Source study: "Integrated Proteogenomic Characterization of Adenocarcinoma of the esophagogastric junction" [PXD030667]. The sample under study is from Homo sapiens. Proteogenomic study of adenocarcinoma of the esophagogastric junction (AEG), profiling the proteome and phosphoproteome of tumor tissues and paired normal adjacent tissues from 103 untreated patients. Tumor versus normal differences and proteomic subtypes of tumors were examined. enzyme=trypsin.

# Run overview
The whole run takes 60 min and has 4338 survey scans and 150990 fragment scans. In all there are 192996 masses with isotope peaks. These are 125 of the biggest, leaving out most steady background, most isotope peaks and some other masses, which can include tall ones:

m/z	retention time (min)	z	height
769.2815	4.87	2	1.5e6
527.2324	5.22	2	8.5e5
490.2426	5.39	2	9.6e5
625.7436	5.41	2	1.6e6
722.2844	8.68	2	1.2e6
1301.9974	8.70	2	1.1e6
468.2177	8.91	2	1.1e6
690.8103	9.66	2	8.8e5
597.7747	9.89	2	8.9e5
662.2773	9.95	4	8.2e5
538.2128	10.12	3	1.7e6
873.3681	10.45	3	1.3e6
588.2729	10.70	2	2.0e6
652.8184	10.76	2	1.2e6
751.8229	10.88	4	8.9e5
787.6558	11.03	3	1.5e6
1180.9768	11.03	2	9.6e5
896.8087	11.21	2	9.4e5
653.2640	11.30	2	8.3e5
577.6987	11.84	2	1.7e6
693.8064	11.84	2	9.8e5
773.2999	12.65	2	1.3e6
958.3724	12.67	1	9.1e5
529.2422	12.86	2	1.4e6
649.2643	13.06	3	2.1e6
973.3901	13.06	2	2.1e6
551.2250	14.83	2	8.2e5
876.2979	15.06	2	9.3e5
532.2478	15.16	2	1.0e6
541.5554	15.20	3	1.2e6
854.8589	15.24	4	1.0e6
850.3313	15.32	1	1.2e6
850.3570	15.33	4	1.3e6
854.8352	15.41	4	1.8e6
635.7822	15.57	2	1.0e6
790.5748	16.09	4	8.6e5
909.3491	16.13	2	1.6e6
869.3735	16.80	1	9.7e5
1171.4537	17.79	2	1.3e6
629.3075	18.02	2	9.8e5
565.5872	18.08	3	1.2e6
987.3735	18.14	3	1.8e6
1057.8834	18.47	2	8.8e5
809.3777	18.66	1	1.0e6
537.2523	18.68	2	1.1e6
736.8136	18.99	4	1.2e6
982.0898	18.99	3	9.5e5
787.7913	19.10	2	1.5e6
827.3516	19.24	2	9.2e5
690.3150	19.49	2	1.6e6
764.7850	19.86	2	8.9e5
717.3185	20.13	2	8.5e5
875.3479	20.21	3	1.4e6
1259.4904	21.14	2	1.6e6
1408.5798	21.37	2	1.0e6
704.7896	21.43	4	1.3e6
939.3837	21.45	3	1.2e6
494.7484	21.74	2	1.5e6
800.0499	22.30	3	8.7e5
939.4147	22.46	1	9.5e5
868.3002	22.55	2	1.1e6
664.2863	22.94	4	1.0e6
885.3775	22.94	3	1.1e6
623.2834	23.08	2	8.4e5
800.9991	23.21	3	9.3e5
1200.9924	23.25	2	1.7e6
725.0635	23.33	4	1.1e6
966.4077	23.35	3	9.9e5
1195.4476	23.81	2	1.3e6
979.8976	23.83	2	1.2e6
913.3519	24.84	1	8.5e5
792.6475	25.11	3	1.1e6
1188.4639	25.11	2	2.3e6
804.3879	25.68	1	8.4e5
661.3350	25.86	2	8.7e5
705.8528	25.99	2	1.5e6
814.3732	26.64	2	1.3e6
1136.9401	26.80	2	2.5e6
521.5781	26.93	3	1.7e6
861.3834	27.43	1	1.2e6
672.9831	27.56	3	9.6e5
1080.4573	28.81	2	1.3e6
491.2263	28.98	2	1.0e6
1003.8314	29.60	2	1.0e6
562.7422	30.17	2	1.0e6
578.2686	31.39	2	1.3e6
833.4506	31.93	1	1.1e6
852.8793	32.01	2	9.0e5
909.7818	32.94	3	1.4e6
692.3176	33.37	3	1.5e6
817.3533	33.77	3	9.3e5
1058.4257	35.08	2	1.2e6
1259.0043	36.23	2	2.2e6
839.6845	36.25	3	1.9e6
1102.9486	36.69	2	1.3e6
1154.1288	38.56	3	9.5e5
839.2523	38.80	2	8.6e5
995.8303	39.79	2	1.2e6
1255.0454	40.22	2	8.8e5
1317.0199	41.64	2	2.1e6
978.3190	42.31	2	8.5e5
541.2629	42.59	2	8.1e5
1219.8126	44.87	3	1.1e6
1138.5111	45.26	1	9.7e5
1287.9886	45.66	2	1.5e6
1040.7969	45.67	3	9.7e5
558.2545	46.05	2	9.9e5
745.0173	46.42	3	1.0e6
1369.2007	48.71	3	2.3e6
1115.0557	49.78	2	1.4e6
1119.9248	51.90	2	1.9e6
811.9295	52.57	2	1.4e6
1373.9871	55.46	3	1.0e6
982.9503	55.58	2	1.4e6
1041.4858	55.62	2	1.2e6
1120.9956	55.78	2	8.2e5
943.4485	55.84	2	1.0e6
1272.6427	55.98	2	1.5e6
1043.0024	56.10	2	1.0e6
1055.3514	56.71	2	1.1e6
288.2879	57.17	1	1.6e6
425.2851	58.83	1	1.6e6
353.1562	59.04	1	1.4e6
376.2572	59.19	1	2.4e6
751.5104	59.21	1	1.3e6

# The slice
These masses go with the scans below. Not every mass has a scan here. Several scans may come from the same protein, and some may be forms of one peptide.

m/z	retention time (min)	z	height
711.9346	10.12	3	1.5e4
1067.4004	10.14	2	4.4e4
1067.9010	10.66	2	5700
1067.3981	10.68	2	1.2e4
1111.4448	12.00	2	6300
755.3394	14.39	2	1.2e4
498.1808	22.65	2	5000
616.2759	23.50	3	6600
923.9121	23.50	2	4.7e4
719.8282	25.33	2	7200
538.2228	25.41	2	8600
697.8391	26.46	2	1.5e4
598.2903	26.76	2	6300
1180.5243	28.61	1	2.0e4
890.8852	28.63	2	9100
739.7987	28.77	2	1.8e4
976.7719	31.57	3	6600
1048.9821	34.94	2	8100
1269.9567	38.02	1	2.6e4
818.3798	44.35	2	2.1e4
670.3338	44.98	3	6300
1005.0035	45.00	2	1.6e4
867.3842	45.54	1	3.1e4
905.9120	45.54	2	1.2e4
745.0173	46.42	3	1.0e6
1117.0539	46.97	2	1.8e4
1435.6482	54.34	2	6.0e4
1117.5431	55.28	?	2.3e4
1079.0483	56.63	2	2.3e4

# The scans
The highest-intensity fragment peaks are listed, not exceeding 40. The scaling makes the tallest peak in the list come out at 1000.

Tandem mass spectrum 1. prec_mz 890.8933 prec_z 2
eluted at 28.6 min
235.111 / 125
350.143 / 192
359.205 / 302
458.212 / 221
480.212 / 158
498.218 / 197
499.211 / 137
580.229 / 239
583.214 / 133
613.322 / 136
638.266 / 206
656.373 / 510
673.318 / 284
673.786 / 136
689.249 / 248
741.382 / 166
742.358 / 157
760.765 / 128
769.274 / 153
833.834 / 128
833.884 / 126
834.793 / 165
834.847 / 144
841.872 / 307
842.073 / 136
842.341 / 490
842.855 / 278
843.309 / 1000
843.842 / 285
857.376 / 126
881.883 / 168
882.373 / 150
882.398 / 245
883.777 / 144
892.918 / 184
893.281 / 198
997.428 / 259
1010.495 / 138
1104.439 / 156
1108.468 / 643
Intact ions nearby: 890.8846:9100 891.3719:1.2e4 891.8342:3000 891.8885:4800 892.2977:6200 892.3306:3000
Putative IDs: {"QVGETSAPGDTLDGT(+79.97)PR": 0.50, "QVGETSAPGDT(+79.97)LDGTPR": 0.10}
The doubt is over which residue is modified.
Protein: Rho guanine nucleotide exchange factor 12 (ARHGEF12, Q9NZN5), if the peptide is right
Matched peaks under the best match: {"498.22": "b5-NH3", "673.32": "b7", "741.38": "y7-H3PO4", "881.88": "p-H2O++", "882.37": "p-NH3++", "1010.50": "y10-H3PO4", "1108.47": "y10"}

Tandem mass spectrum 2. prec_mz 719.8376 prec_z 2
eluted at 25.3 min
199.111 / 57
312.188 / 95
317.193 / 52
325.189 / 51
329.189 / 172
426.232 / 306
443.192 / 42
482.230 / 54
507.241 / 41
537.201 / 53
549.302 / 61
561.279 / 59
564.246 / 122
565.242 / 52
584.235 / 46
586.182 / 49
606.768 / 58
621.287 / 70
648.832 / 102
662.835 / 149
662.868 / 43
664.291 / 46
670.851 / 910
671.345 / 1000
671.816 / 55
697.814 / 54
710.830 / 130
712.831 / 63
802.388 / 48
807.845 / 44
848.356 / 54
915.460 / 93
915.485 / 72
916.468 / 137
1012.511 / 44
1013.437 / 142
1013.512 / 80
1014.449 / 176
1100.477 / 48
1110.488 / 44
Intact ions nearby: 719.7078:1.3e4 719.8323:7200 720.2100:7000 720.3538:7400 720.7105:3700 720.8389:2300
Putative IDs: {"TPLNPEKYS(+79.97)PGR": 0.90}
Protein: Isoform 8 of Dystonin (DST, Q03001-13)
Matched peaks: {"199.11": "b2", "312.19": "b3", "329.19": "y3", "426.23": "b4", "561.28": "y5-H3PO4", "564.25": "y9++", "670.85": "p-H3PO4++", "710.83": "p-H2O++", "915.46": "y8-H3PO4", "1012.51": "b9-H3PO4", "1013.44": "y8", "1014.45": "y8 M+1", "1110.49": "b9"}

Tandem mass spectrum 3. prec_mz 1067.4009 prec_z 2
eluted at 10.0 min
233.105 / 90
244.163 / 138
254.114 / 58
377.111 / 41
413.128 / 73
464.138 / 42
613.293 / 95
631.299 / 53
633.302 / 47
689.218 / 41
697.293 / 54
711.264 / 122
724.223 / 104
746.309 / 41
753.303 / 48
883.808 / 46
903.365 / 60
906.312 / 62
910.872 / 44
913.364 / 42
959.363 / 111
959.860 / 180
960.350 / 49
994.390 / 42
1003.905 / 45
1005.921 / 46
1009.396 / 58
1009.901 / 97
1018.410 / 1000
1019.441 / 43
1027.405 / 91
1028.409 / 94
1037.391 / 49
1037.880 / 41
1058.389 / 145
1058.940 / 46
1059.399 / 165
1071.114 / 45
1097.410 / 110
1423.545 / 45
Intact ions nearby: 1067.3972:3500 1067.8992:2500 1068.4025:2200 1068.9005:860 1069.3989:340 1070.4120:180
Putative IDs: {"TDC(+57.02)SSGDASRPSSDNADS(+79.97)PK": 0.90}
Protein: Rho guanine nucleotide exchange factor 12 (ARHGEF12, Q9NZN5)
Matched peaks: {"244.16": "y2", "377.11": "b3", "464.14": "b4", "613.29": "y6-H3PO4", "697.29": "y13-H2O++", "711.26": "y6", "959.36": "y18++", "959.86": "y18++ M+1", "1009.40": "a10", "1018.41": "p-H3PO4++", "1037.39": "b10", "1058.39": "p-H2O++", "1097.41": "y10", "1423.55": "b14"}

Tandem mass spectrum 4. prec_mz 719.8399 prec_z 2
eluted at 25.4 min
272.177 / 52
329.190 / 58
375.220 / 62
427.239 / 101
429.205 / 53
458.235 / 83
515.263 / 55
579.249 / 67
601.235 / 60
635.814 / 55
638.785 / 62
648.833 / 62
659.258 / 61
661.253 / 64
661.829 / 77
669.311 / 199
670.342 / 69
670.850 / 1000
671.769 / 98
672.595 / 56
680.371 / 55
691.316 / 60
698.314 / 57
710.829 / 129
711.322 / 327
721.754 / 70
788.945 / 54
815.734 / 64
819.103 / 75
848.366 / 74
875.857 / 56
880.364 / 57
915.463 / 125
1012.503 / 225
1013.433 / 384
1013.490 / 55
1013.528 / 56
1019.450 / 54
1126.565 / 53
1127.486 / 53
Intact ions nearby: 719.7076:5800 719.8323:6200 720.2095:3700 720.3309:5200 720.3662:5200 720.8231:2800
Putative IDs: {"TPLNPEKYS(+79.97)PGR": 0.90}
Protein: Isoform 8 of Dystonin (DST, Q03001-13)
Matched peaks: {"329.19": "y3", "458.24": "y8-H3PO4++", "515.26": "y9-H3PO4++", "659.26": "y5", "669.31": "y11++", "670.85": "p-H3PO4++", "710.83": "p-H2O++", "711.32": "p-NH3++", "915.46": "y8-H3PO4", "1012.50": "b9-H3PO4", "1013.43": "y8", "1127.49": "y9"}

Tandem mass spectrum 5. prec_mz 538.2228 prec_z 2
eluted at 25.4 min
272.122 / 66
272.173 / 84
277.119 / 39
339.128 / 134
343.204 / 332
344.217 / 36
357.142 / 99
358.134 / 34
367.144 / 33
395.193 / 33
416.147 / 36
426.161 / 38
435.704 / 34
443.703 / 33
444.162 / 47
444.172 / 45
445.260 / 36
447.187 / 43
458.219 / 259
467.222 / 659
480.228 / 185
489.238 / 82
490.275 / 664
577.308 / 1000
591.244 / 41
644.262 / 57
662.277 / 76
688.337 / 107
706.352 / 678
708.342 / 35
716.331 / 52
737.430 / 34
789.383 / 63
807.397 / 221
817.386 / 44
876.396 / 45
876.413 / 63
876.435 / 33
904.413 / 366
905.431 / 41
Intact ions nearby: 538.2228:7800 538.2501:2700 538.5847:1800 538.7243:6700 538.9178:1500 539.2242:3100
Putative IDs: {"TS(+79.97)TESFAPR": 0.75, "T(+79.97)STESFAPR": 0.25}
The doubt is over which residue is modified.
Protein: Rho guanine nucleotide exchange factor 12 (ARHGEF12, Q9NZN5)
Matched peaks under the best match: {"272.12": "b3-H3PO4", "272.17": "y2", "343.20": "y3", "395.19": "y7-H2O++", "489.24": "p-H3PO4++", "490.28": "y4", "577.31": "y5", "688.34": "y6-H2O", "706.35": "y6", "789.38": "y7-H2O", "807.40": "y7", "876.41": "y8-H3PO4"}

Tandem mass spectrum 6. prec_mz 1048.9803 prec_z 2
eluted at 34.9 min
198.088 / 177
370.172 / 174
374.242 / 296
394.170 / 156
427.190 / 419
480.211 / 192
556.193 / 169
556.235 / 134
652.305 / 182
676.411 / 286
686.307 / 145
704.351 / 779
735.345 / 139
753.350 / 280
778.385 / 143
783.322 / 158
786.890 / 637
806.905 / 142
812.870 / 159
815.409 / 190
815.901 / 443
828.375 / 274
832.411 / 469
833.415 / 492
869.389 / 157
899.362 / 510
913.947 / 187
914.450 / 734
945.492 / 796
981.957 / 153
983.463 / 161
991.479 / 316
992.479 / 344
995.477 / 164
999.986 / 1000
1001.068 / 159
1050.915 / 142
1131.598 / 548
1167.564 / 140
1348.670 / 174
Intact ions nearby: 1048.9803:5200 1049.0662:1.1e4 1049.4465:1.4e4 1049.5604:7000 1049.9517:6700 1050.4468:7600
Putative IDs: {"TAS(+79.97)QGPQTDSVIQNSENIK": 0.60, "T(+79.97)ASQGPQTDSVIQNSENIK": 0.35}
The doubt is over which residue is modified.
Protein: Rho guanine nucleotide exchange factor 12 (ARHGEF12, Q9NZN5)
Matched peaks under the best match: {"370.17": "b4-H3PO4", "374.24": "y3", "427.19": "b5-H3PO4", "652.31": "b7-H3PO4", "704.35": "y6", "753.35": "b8-H3PO4", "778.39": "y14-NH3++", "786.89": "y14++", "806.91": "y15-NH3++", "815.41": "y15++", "832.41": "y7", "833.42": "y7 M+1", "913.95": "y17-H3PO4++", "945.49": "y8", "999.99": "p-H3PO4++", "1131.60": "y10", "1167.56": "b12-H3PO4"}

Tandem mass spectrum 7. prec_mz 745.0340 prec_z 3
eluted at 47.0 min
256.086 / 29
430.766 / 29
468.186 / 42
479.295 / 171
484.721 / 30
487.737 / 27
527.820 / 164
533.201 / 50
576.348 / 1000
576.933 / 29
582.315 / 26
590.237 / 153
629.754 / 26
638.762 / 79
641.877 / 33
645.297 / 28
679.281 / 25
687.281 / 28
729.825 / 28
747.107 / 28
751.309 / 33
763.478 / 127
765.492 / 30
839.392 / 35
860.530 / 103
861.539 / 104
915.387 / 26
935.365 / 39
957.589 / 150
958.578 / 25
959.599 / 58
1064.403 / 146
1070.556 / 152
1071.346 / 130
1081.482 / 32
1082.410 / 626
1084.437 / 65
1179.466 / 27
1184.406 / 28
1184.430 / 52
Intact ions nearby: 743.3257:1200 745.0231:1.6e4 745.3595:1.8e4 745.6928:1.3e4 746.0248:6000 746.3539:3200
Putative IDs: {"RGS(+79.97)LGEEGSEPPPPPPLPLAR": 0.75, "RGSLGEEGS(+79.97)EPPPPPPLPLAR": 0.15}
The doubt is over which residue is modified.
Protein: Nuclear factor of activated T-cells, cytoplasmic 4 (NFATC4, Q14934)
Matched peaks under the best match: {"430.77": "y8++", "468.19": "b9-H2O++", "479.30": "y9++", "527.82": "y10++", "533.20": "b10-NH3++", "576.35": "y11++", "590.24": "b11++", "629.75": "b12-H2O++", "638.76": "b12++", "687.28": "b13++", "763.48": "y7", "860.53": "y8", "861.54": "y8 M+1", "935.37": "b9-H2O", "957.59": "y9", "1064.40": "b10-H2O", "1081.48": "b11-H3PO4", "1082.41": "b10", "1179.47": "b11"}

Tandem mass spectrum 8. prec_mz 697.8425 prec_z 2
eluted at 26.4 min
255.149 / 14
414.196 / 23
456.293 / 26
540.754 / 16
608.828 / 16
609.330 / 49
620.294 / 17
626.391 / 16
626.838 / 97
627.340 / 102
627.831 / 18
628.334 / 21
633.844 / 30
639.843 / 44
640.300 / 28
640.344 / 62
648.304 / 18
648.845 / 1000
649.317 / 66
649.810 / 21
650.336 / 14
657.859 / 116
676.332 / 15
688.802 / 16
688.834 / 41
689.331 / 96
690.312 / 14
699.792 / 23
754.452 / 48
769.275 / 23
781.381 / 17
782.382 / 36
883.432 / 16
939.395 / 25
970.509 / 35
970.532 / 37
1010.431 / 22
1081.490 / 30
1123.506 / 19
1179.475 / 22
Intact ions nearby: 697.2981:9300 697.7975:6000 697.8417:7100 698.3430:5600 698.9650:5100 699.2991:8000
Putative IDs: {"RTS(+79.97)SEQAVALPR": 0.65, "RT(+79.97)SSEQAVALPR": 0.25, "RTSS(+79.97)EQAVALPR": 0.05}
The doubt is over which residue is modified.
Protein: Nuclear factor of activated T-cells, cytoplasmic 4 (NFATC4, Q14934)
Matched peaks under the best match: {"255.15": "y2-NH3", "456.29": "y4", "626.39": "y6", "648.85": "p-H3PO4++", "688.83": "p-H2O++", "689.33": "p-NH3++", "754.45": "y7", "769.28": "b6", "939.40": "b8", "970.53": "y9", "1010.43": "b9", "1123.51": "b10"}

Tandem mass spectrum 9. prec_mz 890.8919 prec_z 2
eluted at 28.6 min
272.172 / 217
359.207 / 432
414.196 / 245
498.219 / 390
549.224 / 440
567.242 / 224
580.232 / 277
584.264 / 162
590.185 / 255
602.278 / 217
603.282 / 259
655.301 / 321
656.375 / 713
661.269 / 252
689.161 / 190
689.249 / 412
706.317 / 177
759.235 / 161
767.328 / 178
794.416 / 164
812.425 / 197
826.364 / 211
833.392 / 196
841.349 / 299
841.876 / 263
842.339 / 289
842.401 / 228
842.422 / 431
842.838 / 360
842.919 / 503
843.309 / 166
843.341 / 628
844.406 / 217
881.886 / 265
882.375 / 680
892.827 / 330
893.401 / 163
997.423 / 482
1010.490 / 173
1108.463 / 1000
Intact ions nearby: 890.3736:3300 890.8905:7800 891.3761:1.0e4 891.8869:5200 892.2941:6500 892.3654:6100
Putative IDs: {"QVGETSAPGDTLDGT(+79.97)PR": 0.75, "QVGETSAPGDT(+79.97)LDGTPR": 0.15}
The doubt is over which residue is modified.
Protein: Rho guanine nucleotide exchange factor 12 (ARHGEF12, Q9NZN5)
Matched peaks under the best match: {"272.17": "y2", "414.20": "b4", "498.22": "b5-NH3", "584.26": "b6-H2O", "602.28": "b6", "655.30": "b7-H2O", "881.89": "p-H2O++", "882.38": "p-NH3++", "1010.49": "y10-H3PO4", "1108.46": "y10"}

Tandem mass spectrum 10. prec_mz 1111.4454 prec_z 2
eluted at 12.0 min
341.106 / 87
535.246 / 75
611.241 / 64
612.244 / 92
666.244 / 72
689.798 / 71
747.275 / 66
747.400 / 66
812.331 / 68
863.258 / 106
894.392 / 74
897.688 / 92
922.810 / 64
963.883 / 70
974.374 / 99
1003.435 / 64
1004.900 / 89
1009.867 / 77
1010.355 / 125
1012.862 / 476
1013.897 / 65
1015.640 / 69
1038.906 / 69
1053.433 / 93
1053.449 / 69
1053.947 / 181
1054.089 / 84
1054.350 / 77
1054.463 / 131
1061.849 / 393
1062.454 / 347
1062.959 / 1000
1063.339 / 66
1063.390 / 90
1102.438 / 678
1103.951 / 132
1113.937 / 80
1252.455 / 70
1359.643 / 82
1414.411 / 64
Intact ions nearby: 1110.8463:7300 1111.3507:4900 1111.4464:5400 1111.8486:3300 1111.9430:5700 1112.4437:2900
Putative IDs: {"EAHS(+79.97)DENPSEGDGAVNKEEK": 0.60}
Protein: Rho guanine nucleotide exchange factor 12 (ARHGEF12, Q9NZN5), if the peptide is right
Matched peaks: {"863.26": "b7", "1062.45": "p-H3PO4++", "1102.44": "p-H2O++", "1359.64": "y13"}

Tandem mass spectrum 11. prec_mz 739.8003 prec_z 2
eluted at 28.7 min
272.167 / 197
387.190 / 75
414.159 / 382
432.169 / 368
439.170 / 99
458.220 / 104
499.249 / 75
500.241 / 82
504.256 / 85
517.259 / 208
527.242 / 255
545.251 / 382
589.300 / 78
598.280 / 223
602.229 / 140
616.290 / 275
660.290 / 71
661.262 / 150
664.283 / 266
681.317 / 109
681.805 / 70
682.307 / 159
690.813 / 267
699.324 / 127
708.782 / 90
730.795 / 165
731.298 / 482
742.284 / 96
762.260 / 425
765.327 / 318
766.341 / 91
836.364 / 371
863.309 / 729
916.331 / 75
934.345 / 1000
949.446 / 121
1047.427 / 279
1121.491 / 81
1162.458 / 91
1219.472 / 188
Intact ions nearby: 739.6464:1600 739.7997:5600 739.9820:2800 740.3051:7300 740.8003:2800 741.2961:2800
Putative IDs: {"TGTGDIATC(+57.02)YS(+79.97)PR": 0.99}
Protein: Rho guanine nucleotide exchange factor 12 (ARHGEF12, Q9NZN5)
Matched peaks: {"272.17": "y2", "414.16": "b5-H2O", "432.17": "b5", "439.17": "y3", "504.26": "y4-H3PO4", "517.26": "a6", "527.24": "b6-H2O", "545.25": "b6", "598.28": "b7-H2O", "602.23": "y4", "616.29": "b7", "664.28": "y5-H3PO4", "690.81": "p-H3PO4++", "699.32": "b8-H2O", "730.80": "p-H2O++", "762.26": "y5", "765.33": "y6-H3PO4", "836.36": "y7-H3PO4", "863.31": "y6", "916.33": "y7-H2O", "934.35": "y7", "949.45": "y8-H3PO4", "1047.43": "y8", "1121.49": "y10-H3PO4", "1162.46": "y9", "1219.47": "y10"}

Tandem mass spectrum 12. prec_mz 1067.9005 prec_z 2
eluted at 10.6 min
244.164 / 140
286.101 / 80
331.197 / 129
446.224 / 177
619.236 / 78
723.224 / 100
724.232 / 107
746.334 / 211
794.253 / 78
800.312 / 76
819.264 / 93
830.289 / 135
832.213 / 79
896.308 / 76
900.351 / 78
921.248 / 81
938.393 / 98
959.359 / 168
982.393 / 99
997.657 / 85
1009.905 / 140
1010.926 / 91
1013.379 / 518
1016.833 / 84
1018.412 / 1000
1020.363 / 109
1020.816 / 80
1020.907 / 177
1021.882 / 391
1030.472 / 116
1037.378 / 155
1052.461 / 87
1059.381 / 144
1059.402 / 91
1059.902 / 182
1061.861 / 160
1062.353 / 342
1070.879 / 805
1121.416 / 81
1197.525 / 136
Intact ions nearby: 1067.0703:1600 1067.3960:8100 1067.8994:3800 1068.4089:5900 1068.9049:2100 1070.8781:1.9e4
Putative IDs: {"TDC(+57.02)SSGDASRPSS(+79.97)DNADSPK as its M+1 isotope": 0.65, "TDC(+57.02)SSGDASRPS(+79.97)SDNADSPK as its M+1 isotope": 0.25}
The doubt is over which residue is modified.
Protein: Rho guanine nucleotide exchange factor 12 (ARHGEF12, Q9NZN5)
Matched peaks under the best match: {"244.16": "y2", "331.20": "y3", "446.22": "y4", "723.22": "b7", "724.23": "b7 M+1", "746.33": "y7", "794.25": "b8", "896.31": "y8-NH3", "959.36": "y18++", "1018.41": "p-H3PO4++", "1020.36": "b10-NH3", "1037.38": "b10"}

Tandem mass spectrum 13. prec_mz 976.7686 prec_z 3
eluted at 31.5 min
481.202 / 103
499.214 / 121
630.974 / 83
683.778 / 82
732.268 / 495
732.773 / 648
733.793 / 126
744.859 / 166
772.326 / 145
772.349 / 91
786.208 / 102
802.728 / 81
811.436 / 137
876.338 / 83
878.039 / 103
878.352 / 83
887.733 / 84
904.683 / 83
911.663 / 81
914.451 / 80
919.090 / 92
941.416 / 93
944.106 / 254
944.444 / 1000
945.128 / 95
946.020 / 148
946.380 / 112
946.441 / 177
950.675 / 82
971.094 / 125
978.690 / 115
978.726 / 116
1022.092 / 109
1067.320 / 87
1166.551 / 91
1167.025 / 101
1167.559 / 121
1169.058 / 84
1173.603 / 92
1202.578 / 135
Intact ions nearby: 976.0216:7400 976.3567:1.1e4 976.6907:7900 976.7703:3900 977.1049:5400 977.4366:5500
Putative IDs: {"GSS(+79.97)VDAPPRPC(+57.02)HTTPDSQFGTEHVLR": 0.25, "GS(+79.97)SVDAPPRPC(+57.02)HTTPDSQFGTEHVLR": 0.25}
The doubt is over which residue is modified.
Protein: Extended synaptotagmin-1 (ESYT1, Q9BSJ8), if the peptide is right
Matched peaks under the best match: {"499.21": "b6-H3PO4", "772.33": "b14++", "811.44": "y7", "878.35": "b16++", "944.11": "p-H3PO4+++", "971.09": "p-NH3+++", "1166.55": "y20++", "1173.60": "y10"}

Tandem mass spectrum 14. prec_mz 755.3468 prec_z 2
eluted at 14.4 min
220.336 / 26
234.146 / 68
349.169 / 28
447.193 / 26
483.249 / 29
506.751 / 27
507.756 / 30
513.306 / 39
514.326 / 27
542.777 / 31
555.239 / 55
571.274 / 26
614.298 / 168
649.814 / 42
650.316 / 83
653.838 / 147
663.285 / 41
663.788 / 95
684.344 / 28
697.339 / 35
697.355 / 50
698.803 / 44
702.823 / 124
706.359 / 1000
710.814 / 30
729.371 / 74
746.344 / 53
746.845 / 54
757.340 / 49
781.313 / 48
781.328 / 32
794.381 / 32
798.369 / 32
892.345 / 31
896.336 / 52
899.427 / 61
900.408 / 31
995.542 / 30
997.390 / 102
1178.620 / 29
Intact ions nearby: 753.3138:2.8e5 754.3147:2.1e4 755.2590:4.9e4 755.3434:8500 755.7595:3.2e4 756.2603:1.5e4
Putative IDs: {"LAGSALTDKHS(+79.97)DKS": 0.99}
Protein: Rho guanine nucleotide exchange factor 12 (ARHGEF12, Q9NZN5)
Matched peaks: {"234.15": "y2", "349.17": "y3", "506.75": "y9-H3PO4++", "614.30": "y12-H3PO4++", "649.81": "y13-H3PO4++", "653.84": "b13-H3PO4++", "663.29": "y12++", "698.80": "y13++", "702.82": "b13++", "706.36": "p-H3PO4++", "729.37": "b8", "746.34": "p-H2O++", "746.85": "p-H2O++ M+1", "781.31": "y6", "798.37": "y7-H3PO4", "896.34": "y7", "997.39": "y8"}

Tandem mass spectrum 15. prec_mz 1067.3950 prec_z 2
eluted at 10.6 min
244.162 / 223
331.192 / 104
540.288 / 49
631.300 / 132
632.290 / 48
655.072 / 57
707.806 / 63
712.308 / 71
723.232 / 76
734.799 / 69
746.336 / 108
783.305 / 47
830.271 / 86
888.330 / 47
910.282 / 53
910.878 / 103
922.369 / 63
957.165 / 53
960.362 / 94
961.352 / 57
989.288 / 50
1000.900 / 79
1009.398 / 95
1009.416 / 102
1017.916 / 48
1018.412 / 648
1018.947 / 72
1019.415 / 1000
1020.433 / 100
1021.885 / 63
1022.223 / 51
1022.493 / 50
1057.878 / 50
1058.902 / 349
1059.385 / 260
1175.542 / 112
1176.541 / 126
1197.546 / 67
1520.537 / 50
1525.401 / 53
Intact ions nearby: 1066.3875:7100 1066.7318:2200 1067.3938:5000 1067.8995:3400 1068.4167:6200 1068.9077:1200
Putative IDs: {"TDC(+57.02)SSGDASRPSS(+79.97)DNADSPK": 0.25, "TDC(+57.02)SSGDAS(+79.97)RPSSDNADSPK": 0.25, "TDC(+57.02)SSGDASRPS(+79.97)SDNADSPK": 0.20, "T(+79.97)DC(+57.02)SSGDASRPSSDNADSPK": 0.10}
The doubt is over which residue is modified.
Protein: Rho guanine nucleotide exchange factor 12 (ARHGEF12, Q9NZN5)
Matched peaks under the best match: {"244.16": "y2", "331.19": "y3", "631.30": "y6", "723.23": "b7", "746.34": "y7", "783.31": "y15-H2O++", "1018.41": "p-H3PO4++", "1058.90": "p-NH3++"}

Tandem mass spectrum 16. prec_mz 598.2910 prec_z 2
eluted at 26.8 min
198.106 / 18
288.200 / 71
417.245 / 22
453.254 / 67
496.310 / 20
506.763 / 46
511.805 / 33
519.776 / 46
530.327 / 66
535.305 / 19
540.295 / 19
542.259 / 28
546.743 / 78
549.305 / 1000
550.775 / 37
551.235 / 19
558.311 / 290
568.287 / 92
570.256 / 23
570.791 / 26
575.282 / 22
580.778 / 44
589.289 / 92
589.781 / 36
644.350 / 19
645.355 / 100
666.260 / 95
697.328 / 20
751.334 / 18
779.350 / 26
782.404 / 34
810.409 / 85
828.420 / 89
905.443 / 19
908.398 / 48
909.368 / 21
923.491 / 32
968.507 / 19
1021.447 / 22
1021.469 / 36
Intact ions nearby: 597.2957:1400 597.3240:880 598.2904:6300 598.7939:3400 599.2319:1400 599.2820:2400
Putative IDs: {"LRNS(+79.97)DIELR": 0.99}
Protein: Nuclear factor of activated T-cells, cytoplasmic 4 (NFATC4, Q14934) (or a close relative)
Matched peaks: {"288.20": "y2", "417.25": "y3", "453.25": "b4-H3PO4", "530.33": "y4", "549.31": "p-H3PO4++", "551.24": "b4", "568.29": "b5-H3PO4", "589.29": "p-H2O++", "589.78": "p-NH3++", "645.36": "y5", "666.26": "b5", "779.35": "b6", "810.41": "b7-H3PO4", "828.42": "y7-H3PO4", "908.40": "b7", "909.37": "y7-NH3", "923.49": "b8-H3PO4", "1021.47": "b8"}

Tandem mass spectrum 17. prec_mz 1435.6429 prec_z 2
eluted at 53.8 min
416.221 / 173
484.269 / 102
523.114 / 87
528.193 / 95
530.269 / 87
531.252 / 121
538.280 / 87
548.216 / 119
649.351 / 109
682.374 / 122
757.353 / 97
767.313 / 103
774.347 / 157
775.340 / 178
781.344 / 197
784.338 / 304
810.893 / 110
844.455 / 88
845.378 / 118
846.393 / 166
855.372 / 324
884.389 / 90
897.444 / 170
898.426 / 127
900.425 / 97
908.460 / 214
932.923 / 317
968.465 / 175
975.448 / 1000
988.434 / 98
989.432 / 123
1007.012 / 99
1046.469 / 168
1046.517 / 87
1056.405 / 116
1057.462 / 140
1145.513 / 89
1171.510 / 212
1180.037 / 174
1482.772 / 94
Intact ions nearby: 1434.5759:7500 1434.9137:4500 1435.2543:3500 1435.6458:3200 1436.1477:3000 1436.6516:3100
Putative IDs: {"ITSIS(+79.97)PTPEPPAALEDNPDAWGDGSPR": 0.55, "ITSISPT(+79.97)PEPPAALEDNPDAWGDGSPR": 0.20, "ITS(+79.97)ISPTPEPPAALEDNPDAWGDGSPR": 0.10}
The doubt is over which residue is modified.
Protein: Nuclear factor of activated T-cells, cytoplasmic 4 (NFATC4, Q14934)
Matched peaks under the best match: {"416.22": "y4", "484.27": "b5-H3PO4", "531.25": "y5", "682.37": "b7-H3PO4", "774.35": "y7", "845.38": "y8", "884.39": "y17++", "908.46": "b9-H3PO4", "932.92": "y18++", "988.43": "b9-H2O", "1057.46": "y10", "1171.51": "y11"}

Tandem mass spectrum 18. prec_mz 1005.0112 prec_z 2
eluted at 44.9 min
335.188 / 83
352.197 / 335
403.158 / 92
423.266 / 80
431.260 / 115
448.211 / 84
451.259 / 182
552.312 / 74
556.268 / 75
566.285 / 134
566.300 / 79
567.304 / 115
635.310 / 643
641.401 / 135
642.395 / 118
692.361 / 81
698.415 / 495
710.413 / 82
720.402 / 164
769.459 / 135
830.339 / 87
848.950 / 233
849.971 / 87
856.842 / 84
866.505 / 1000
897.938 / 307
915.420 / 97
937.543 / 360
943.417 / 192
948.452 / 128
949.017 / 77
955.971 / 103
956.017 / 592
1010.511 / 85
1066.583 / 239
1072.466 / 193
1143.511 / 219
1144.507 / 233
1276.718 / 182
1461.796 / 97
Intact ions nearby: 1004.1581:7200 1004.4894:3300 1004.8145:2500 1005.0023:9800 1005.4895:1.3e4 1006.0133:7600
Putative IDs: {"LTHVDS(+79.97)PLEAPAGPLGQVK": 0.99}
Protein: Extended synaptotagmin-1 (ESYT1, Q9BSJ8)
Matched peaks: {"352.20": "b3", "423.27": "a4", "431.26": "y4", "451.26": "b4", "566.29": "b5", "635.31": "b6-H3PO4", "641.40": "y6", "698.42": "y7", "769.46": "y8", "830.34": "b7", "848.95": "y17-H3PO4++", "866.51": "y9", "897.94": "y17++", "937.54": "y10", "943.42": "b8", "948.45": "y18++", "956.02": "p-H3PO4++", "1066.58": "y11", "1072.47": "b9", "1143.51": "b10", "1144.51": "b10 M+1", "1276.72": "y13"}

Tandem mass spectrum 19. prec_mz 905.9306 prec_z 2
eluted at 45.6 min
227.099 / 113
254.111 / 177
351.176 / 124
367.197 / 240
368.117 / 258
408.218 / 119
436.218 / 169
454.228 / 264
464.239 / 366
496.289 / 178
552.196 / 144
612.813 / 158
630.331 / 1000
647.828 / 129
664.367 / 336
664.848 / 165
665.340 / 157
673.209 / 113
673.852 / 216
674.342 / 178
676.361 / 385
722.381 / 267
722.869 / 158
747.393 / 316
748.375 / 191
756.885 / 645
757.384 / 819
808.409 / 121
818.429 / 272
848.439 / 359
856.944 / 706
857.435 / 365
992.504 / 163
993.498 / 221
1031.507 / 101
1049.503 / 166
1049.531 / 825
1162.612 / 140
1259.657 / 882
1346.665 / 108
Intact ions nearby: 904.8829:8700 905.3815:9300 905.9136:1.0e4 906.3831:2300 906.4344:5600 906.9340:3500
Putative IDs: {"SLS(+79.97)PSPLGSSAASTALER": 0.90, "SLSPS(+79.97)PLGSSAASTALER": 0.05}
The doubt is over which residue is modified.
Protein: F-BAR domain only protein 1 (FCHO1, O14526)
Matched peaks under the best match: {"367.20": "b4-H3PO4", "368.12": "b3", "454.23": "b5-H3PO4", "552.20": "b5", "630.33": "y13++", "664.37": "b7-H3PO4", "664.85": "y14-H2O++", "665.34": "y14-NH3++", "673.85": "y14++", "676.36": "y6", "722.38": "y15++", "747.39": "y7", "756.89": "y16-H3PO4++", "757.38": "y16-H3PO4++ M+1", "808.41": "b9-H3PO4", "818.43": "y8", "856.94": "p-H3PO4++", "992.50": "y10", "1031.51": "y11-H2O", "1049.53": "y11", "1162.61": "y12", "1259.66": "y13", "1346.67": "y14"}

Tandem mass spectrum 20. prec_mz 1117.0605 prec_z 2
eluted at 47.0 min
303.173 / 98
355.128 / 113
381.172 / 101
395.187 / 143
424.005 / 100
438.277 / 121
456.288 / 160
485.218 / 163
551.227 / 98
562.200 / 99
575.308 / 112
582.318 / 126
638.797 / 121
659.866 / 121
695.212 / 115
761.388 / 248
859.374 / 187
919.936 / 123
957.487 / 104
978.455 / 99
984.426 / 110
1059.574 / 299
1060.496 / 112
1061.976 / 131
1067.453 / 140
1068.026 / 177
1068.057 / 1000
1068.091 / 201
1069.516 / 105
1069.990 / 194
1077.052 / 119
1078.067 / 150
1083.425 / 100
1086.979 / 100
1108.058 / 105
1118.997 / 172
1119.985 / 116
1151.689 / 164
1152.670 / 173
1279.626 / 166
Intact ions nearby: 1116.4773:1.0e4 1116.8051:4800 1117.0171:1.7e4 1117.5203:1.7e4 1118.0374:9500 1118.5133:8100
Putative IDs: {"RGSLGEEGS(+79.97)EPPPPPPLPLAR": 0.35, "RGS(+79.97)LGEEGSEPPPPPPLPLAR": 0.25}
The doubt is over which residue is modified.
Protein: Nuclear factor of activated T-cells, cytoplasmic 4 (NFATC4, Q14934), if the peptide is right
Matched peaks under the best match: {"456.29": "y4", "984.43": "b10-H3PO4", "1068.06": "p-H3PO4++", "1108.06": "p-H2O++", "1151.69": "y11"}

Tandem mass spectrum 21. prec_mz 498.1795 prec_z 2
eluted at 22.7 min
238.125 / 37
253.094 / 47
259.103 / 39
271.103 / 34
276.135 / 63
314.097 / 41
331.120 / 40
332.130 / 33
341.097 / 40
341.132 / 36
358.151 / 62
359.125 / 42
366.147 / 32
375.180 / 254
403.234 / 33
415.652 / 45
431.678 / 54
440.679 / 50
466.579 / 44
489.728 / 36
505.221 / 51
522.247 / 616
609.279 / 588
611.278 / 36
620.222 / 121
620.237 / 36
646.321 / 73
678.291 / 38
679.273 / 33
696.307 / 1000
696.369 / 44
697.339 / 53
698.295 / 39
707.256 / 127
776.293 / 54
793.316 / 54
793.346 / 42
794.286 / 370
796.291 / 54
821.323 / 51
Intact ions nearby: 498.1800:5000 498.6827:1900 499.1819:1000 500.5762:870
Putative IDs: {"SNSSFMS(+79.97)R": 0.99}
Protein: Extended synaptotagmin-1 (ESYT1, Q9BSJ8)
Matched peaks: {"271.10": "b3-H2O", "359.13": "b4-NH3", "366.15": "SFM internal", "375.18": "y3-H3PO4", "522.25": "y4-H3PO4", "609.28": "y5-H3PO4", "620.22": "y4", "696.31": "y6-H3PO4", "707.26": "y5", "776.29": "y6-H2O", "794.29": "y6"}

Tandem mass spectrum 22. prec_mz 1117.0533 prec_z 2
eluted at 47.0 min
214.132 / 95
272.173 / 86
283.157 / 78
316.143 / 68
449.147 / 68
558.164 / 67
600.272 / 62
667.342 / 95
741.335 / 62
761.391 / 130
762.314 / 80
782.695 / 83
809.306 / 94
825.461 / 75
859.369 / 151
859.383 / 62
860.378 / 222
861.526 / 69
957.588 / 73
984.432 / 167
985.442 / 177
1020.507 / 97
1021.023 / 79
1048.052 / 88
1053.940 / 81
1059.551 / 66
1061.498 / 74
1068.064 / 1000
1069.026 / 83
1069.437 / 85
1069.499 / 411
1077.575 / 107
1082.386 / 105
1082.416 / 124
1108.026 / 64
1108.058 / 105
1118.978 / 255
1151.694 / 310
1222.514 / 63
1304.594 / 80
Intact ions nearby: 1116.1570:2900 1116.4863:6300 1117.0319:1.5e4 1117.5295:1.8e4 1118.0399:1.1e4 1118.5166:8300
Putative IDs: {"RGS(+79.97)LGEEGSEPPPPPPLPLAR": 0.50, "RGSLGEEGS(+79.97)EPPPPPPLPLAR": 0.10}
The doubt is over which residue is modified.
Protein: Nuclear factor of activated T-cells, cytoplasmic 4 (NFATC4, Q14934), if the peptide is right
Matched peaks under the best match: {"214.13": "b2", "957.59": "y9", "984.43": "b10-H3PO4", "985.44": "b10-H3PO4 M+1", "1068.06": "p-H3PO4++", "1082.42": "b10", "1108.06": "p-H2O++", "1151.69": "y11"}

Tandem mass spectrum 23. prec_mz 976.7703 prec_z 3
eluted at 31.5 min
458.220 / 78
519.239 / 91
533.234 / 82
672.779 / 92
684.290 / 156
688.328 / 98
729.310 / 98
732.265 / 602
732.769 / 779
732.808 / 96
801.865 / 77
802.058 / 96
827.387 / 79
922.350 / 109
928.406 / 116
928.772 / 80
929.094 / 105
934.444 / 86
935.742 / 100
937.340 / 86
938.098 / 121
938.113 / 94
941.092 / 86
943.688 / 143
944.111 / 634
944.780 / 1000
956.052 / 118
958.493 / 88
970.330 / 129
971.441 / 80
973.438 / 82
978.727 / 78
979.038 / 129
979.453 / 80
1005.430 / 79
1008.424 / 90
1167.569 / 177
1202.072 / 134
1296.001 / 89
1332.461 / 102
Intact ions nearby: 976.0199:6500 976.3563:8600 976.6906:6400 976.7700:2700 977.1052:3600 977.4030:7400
Putative IDs: {"GSS(+79.97)VDAPPRPC(+57.02)HTTPDSQFGTEHVLR": 0.20, "GS(+79.97)SVDAPPRPC(+57.02)HTTPDSQFGTEHVLR": 0.20, "GSSVDAPPRPC(+57.02)HTTPDS(+79.97)QFGTEHVLR": 0.05, "GSSVDAPPRPC(+57.02)HTTPDSQFGT(+79.97)EHVLR": 0.05}
The doubt is over which residue is modified.
Protein: Extended synaptotagmin-1 (ESYT1, Q9BSJ8), if the peptide is right
Matched peaks under the best match: {"944.11": "p-H3PO4+++", "958.49": "y8", "1202.07": "y21++"}

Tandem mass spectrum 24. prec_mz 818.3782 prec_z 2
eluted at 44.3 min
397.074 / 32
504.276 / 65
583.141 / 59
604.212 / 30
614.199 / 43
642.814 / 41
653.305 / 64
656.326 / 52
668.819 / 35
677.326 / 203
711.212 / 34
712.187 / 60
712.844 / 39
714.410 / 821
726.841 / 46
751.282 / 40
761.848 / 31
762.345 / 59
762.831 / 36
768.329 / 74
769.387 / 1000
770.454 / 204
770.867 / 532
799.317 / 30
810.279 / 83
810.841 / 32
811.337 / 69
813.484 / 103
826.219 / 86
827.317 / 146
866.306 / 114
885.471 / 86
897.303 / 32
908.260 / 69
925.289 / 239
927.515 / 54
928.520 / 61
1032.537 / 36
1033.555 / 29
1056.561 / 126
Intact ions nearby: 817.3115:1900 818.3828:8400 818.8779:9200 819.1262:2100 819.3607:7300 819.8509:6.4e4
Putative IDs: {"IAS(+79.97)HDFDPTGLVQR": 0.90}
Protein: a variant or close relative of Rho guanine nucleotide exchange factor 12 (ARHGEF12, Q9NZN5)
Matched peaks: {"604.21": "b5", "642.81": "y11++", "653.31": "b6-H3PO4", "677.33": "y12-H3PO4++", "712.84": "y13-H3PO4++", "751.28": "b6", "761.85": "y13++", "768.33": "b7-H3PO4", "769.39": "p-H3PO4++", "770.45": "y7", "866.31": "b7", "885.47": "y8", "1032.54": "y9"}

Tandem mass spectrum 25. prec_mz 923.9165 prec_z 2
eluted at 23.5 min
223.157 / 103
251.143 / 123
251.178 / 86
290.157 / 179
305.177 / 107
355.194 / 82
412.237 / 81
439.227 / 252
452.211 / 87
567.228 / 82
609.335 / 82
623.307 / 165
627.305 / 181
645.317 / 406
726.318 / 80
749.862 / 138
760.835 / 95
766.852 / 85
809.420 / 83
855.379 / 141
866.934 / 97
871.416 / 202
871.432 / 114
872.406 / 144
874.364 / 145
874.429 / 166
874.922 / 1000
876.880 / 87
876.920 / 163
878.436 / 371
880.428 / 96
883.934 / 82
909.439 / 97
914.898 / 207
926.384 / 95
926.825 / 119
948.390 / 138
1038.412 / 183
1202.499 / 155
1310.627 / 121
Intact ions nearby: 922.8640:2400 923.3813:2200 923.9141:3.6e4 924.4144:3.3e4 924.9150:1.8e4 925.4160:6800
Putative IDs: {"HLSTPSSVS(+79.97)PEPQDSAK": 0.98}
Protein: Rho guanine nucleotide exchange factor 12 (ARHGEF12, Q9NZN5)
Matched peaks: {"223.16": "a2", "305.18": "y3", "439.23": "b4", "452.21": "PEPQ internal", "623.31": "b6", "627.31": "y6-H2O", "645.32": "y6", "749.86": "y15-H3PO4++", "809.42": "b8", "855.38": "y16++", "871.42": "y8", "874.92": "p-H3PO4++", "878.44": "b9-H3PO4", "914.90": "p-H2O++", "1038.41": "y9", "1202.50": "b11", "1310.63": "y13-H3PO4"}

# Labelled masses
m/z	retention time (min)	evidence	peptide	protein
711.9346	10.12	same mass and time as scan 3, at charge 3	TDC(+57.02)SSGDASRPSSDNADS(+79.97)PK	ARHGEF12
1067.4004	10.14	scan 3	TDC(+57.02)SSGDASRPSSDNADS(+79.97)PK	ARHGEF12
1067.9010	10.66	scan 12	TDC(+57.02)SSGDASRPSS(+79.97)DNADSPK as its M+1 isotope (site uncertain)	ARHGEF12
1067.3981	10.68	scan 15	TDC(+57.02)SSGDASRPSS(+79.97)DNADSPK (site uncertain)	ARHGEF12
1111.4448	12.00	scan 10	EAHS(+79.97)DENPSEGDGAVNKEEK (uncertain)	ARHGEF12, if the peptide is right
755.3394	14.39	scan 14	LAGSALTDKHS(+79.97)DKS	ARHGEF12
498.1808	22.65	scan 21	SNSSFMS(+79.97)R	ESYT1
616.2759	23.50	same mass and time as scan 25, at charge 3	HLSTPSSVS(+79.97)PEPQDSAK	ARHGEF12
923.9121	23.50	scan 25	HLSTPSSVS(+79.97)PEPQDSAK	ARHGEF12
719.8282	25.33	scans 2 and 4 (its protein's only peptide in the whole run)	TPLNPEKYS(+79.97)PGR	DST (rests on one peptide)
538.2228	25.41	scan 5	TS(+79.97)TESFAPR (site uncertain)	ARHGEF12
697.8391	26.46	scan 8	RTS(+79.97)SEQAVALPR (site uncertain)	NFATC4
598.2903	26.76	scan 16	LRNS(+79.97)DIELR	NFATC4 (or a close relative)
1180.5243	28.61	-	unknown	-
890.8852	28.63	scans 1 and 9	QVGETSAPGDTLDGT(+79.97)PR (site uncertain)	ARHGEF12
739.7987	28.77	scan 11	TGTGDIATC(+57.02)YS(+79.97)PR	ARHGEF12
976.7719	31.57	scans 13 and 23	GSS(+79.97)VDAPPRPC(+57.02)HTTPDSQFGTEHVLR (only a guess)	ESYT1, if the peptide is right
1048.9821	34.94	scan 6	TAS(+79.97)QGPQTDSVIQNSENIK (site uncertain)	ARHGEF12
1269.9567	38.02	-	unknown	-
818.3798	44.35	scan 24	IAS(+79.97)HDFDPTGLVQR	a variant or close relative of ARHGEF12
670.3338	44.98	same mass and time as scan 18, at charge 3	LTHVDS(+79.97)PLEAPAGPLGQVK	ESYT1
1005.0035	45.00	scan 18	LTHVDS(+79.97)PLEAPAGPLGQVK	ESYT1
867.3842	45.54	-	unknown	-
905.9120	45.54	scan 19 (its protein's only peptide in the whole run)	SLS(+79.97)PSPLGSSAASTALER (site uncertain)	FCHO1 (rests on one peptide)
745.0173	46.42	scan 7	RGS(+79.97)LGEEGSEPPPPPPLPLAR (site uncertain)	NFATC4
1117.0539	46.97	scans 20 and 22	RGS(+79.97)LGEEGSEPPPPPPLPLAR (only a guess)	NFATC4, if the peptide is right
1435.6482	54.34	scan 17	ITSIS(+79.97)PTPEPPAALEDNPDAWGDGSPR (site uncertain)	NFATC4
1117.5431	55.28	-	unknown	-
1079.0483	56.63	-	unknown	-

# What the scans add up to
- Scans 3, 5, 6, 9, 11, 12, 14, 15, 24 and 25: 8 peptides of Rho guanine nucleotide exchange factor 12 (ARHGEF12, Q9NZN5) or of its close relatives. Scans 1 and 10 may belong here too.
- Scans 7, 8, 16 and 17: 4 peptides of Nuclear factor of activated T-cells, cytoplasmic 4 (NFATC4, Q14934). These scans cover residues 118-144, 287-307, 332-343 and 529-537 of its 902 residues. 1 of the peptides could also come from a close relative. Scans 20 and 22 may belong here too.
- Scans 18 and 21: 2 peptides of Extended synaptotagmin-1 (ESYT1, Q9BSJ8). These scans cover residues 958-976 and 1061-1068 of its 1104 residues. Scans 13 and 23 may belong here too.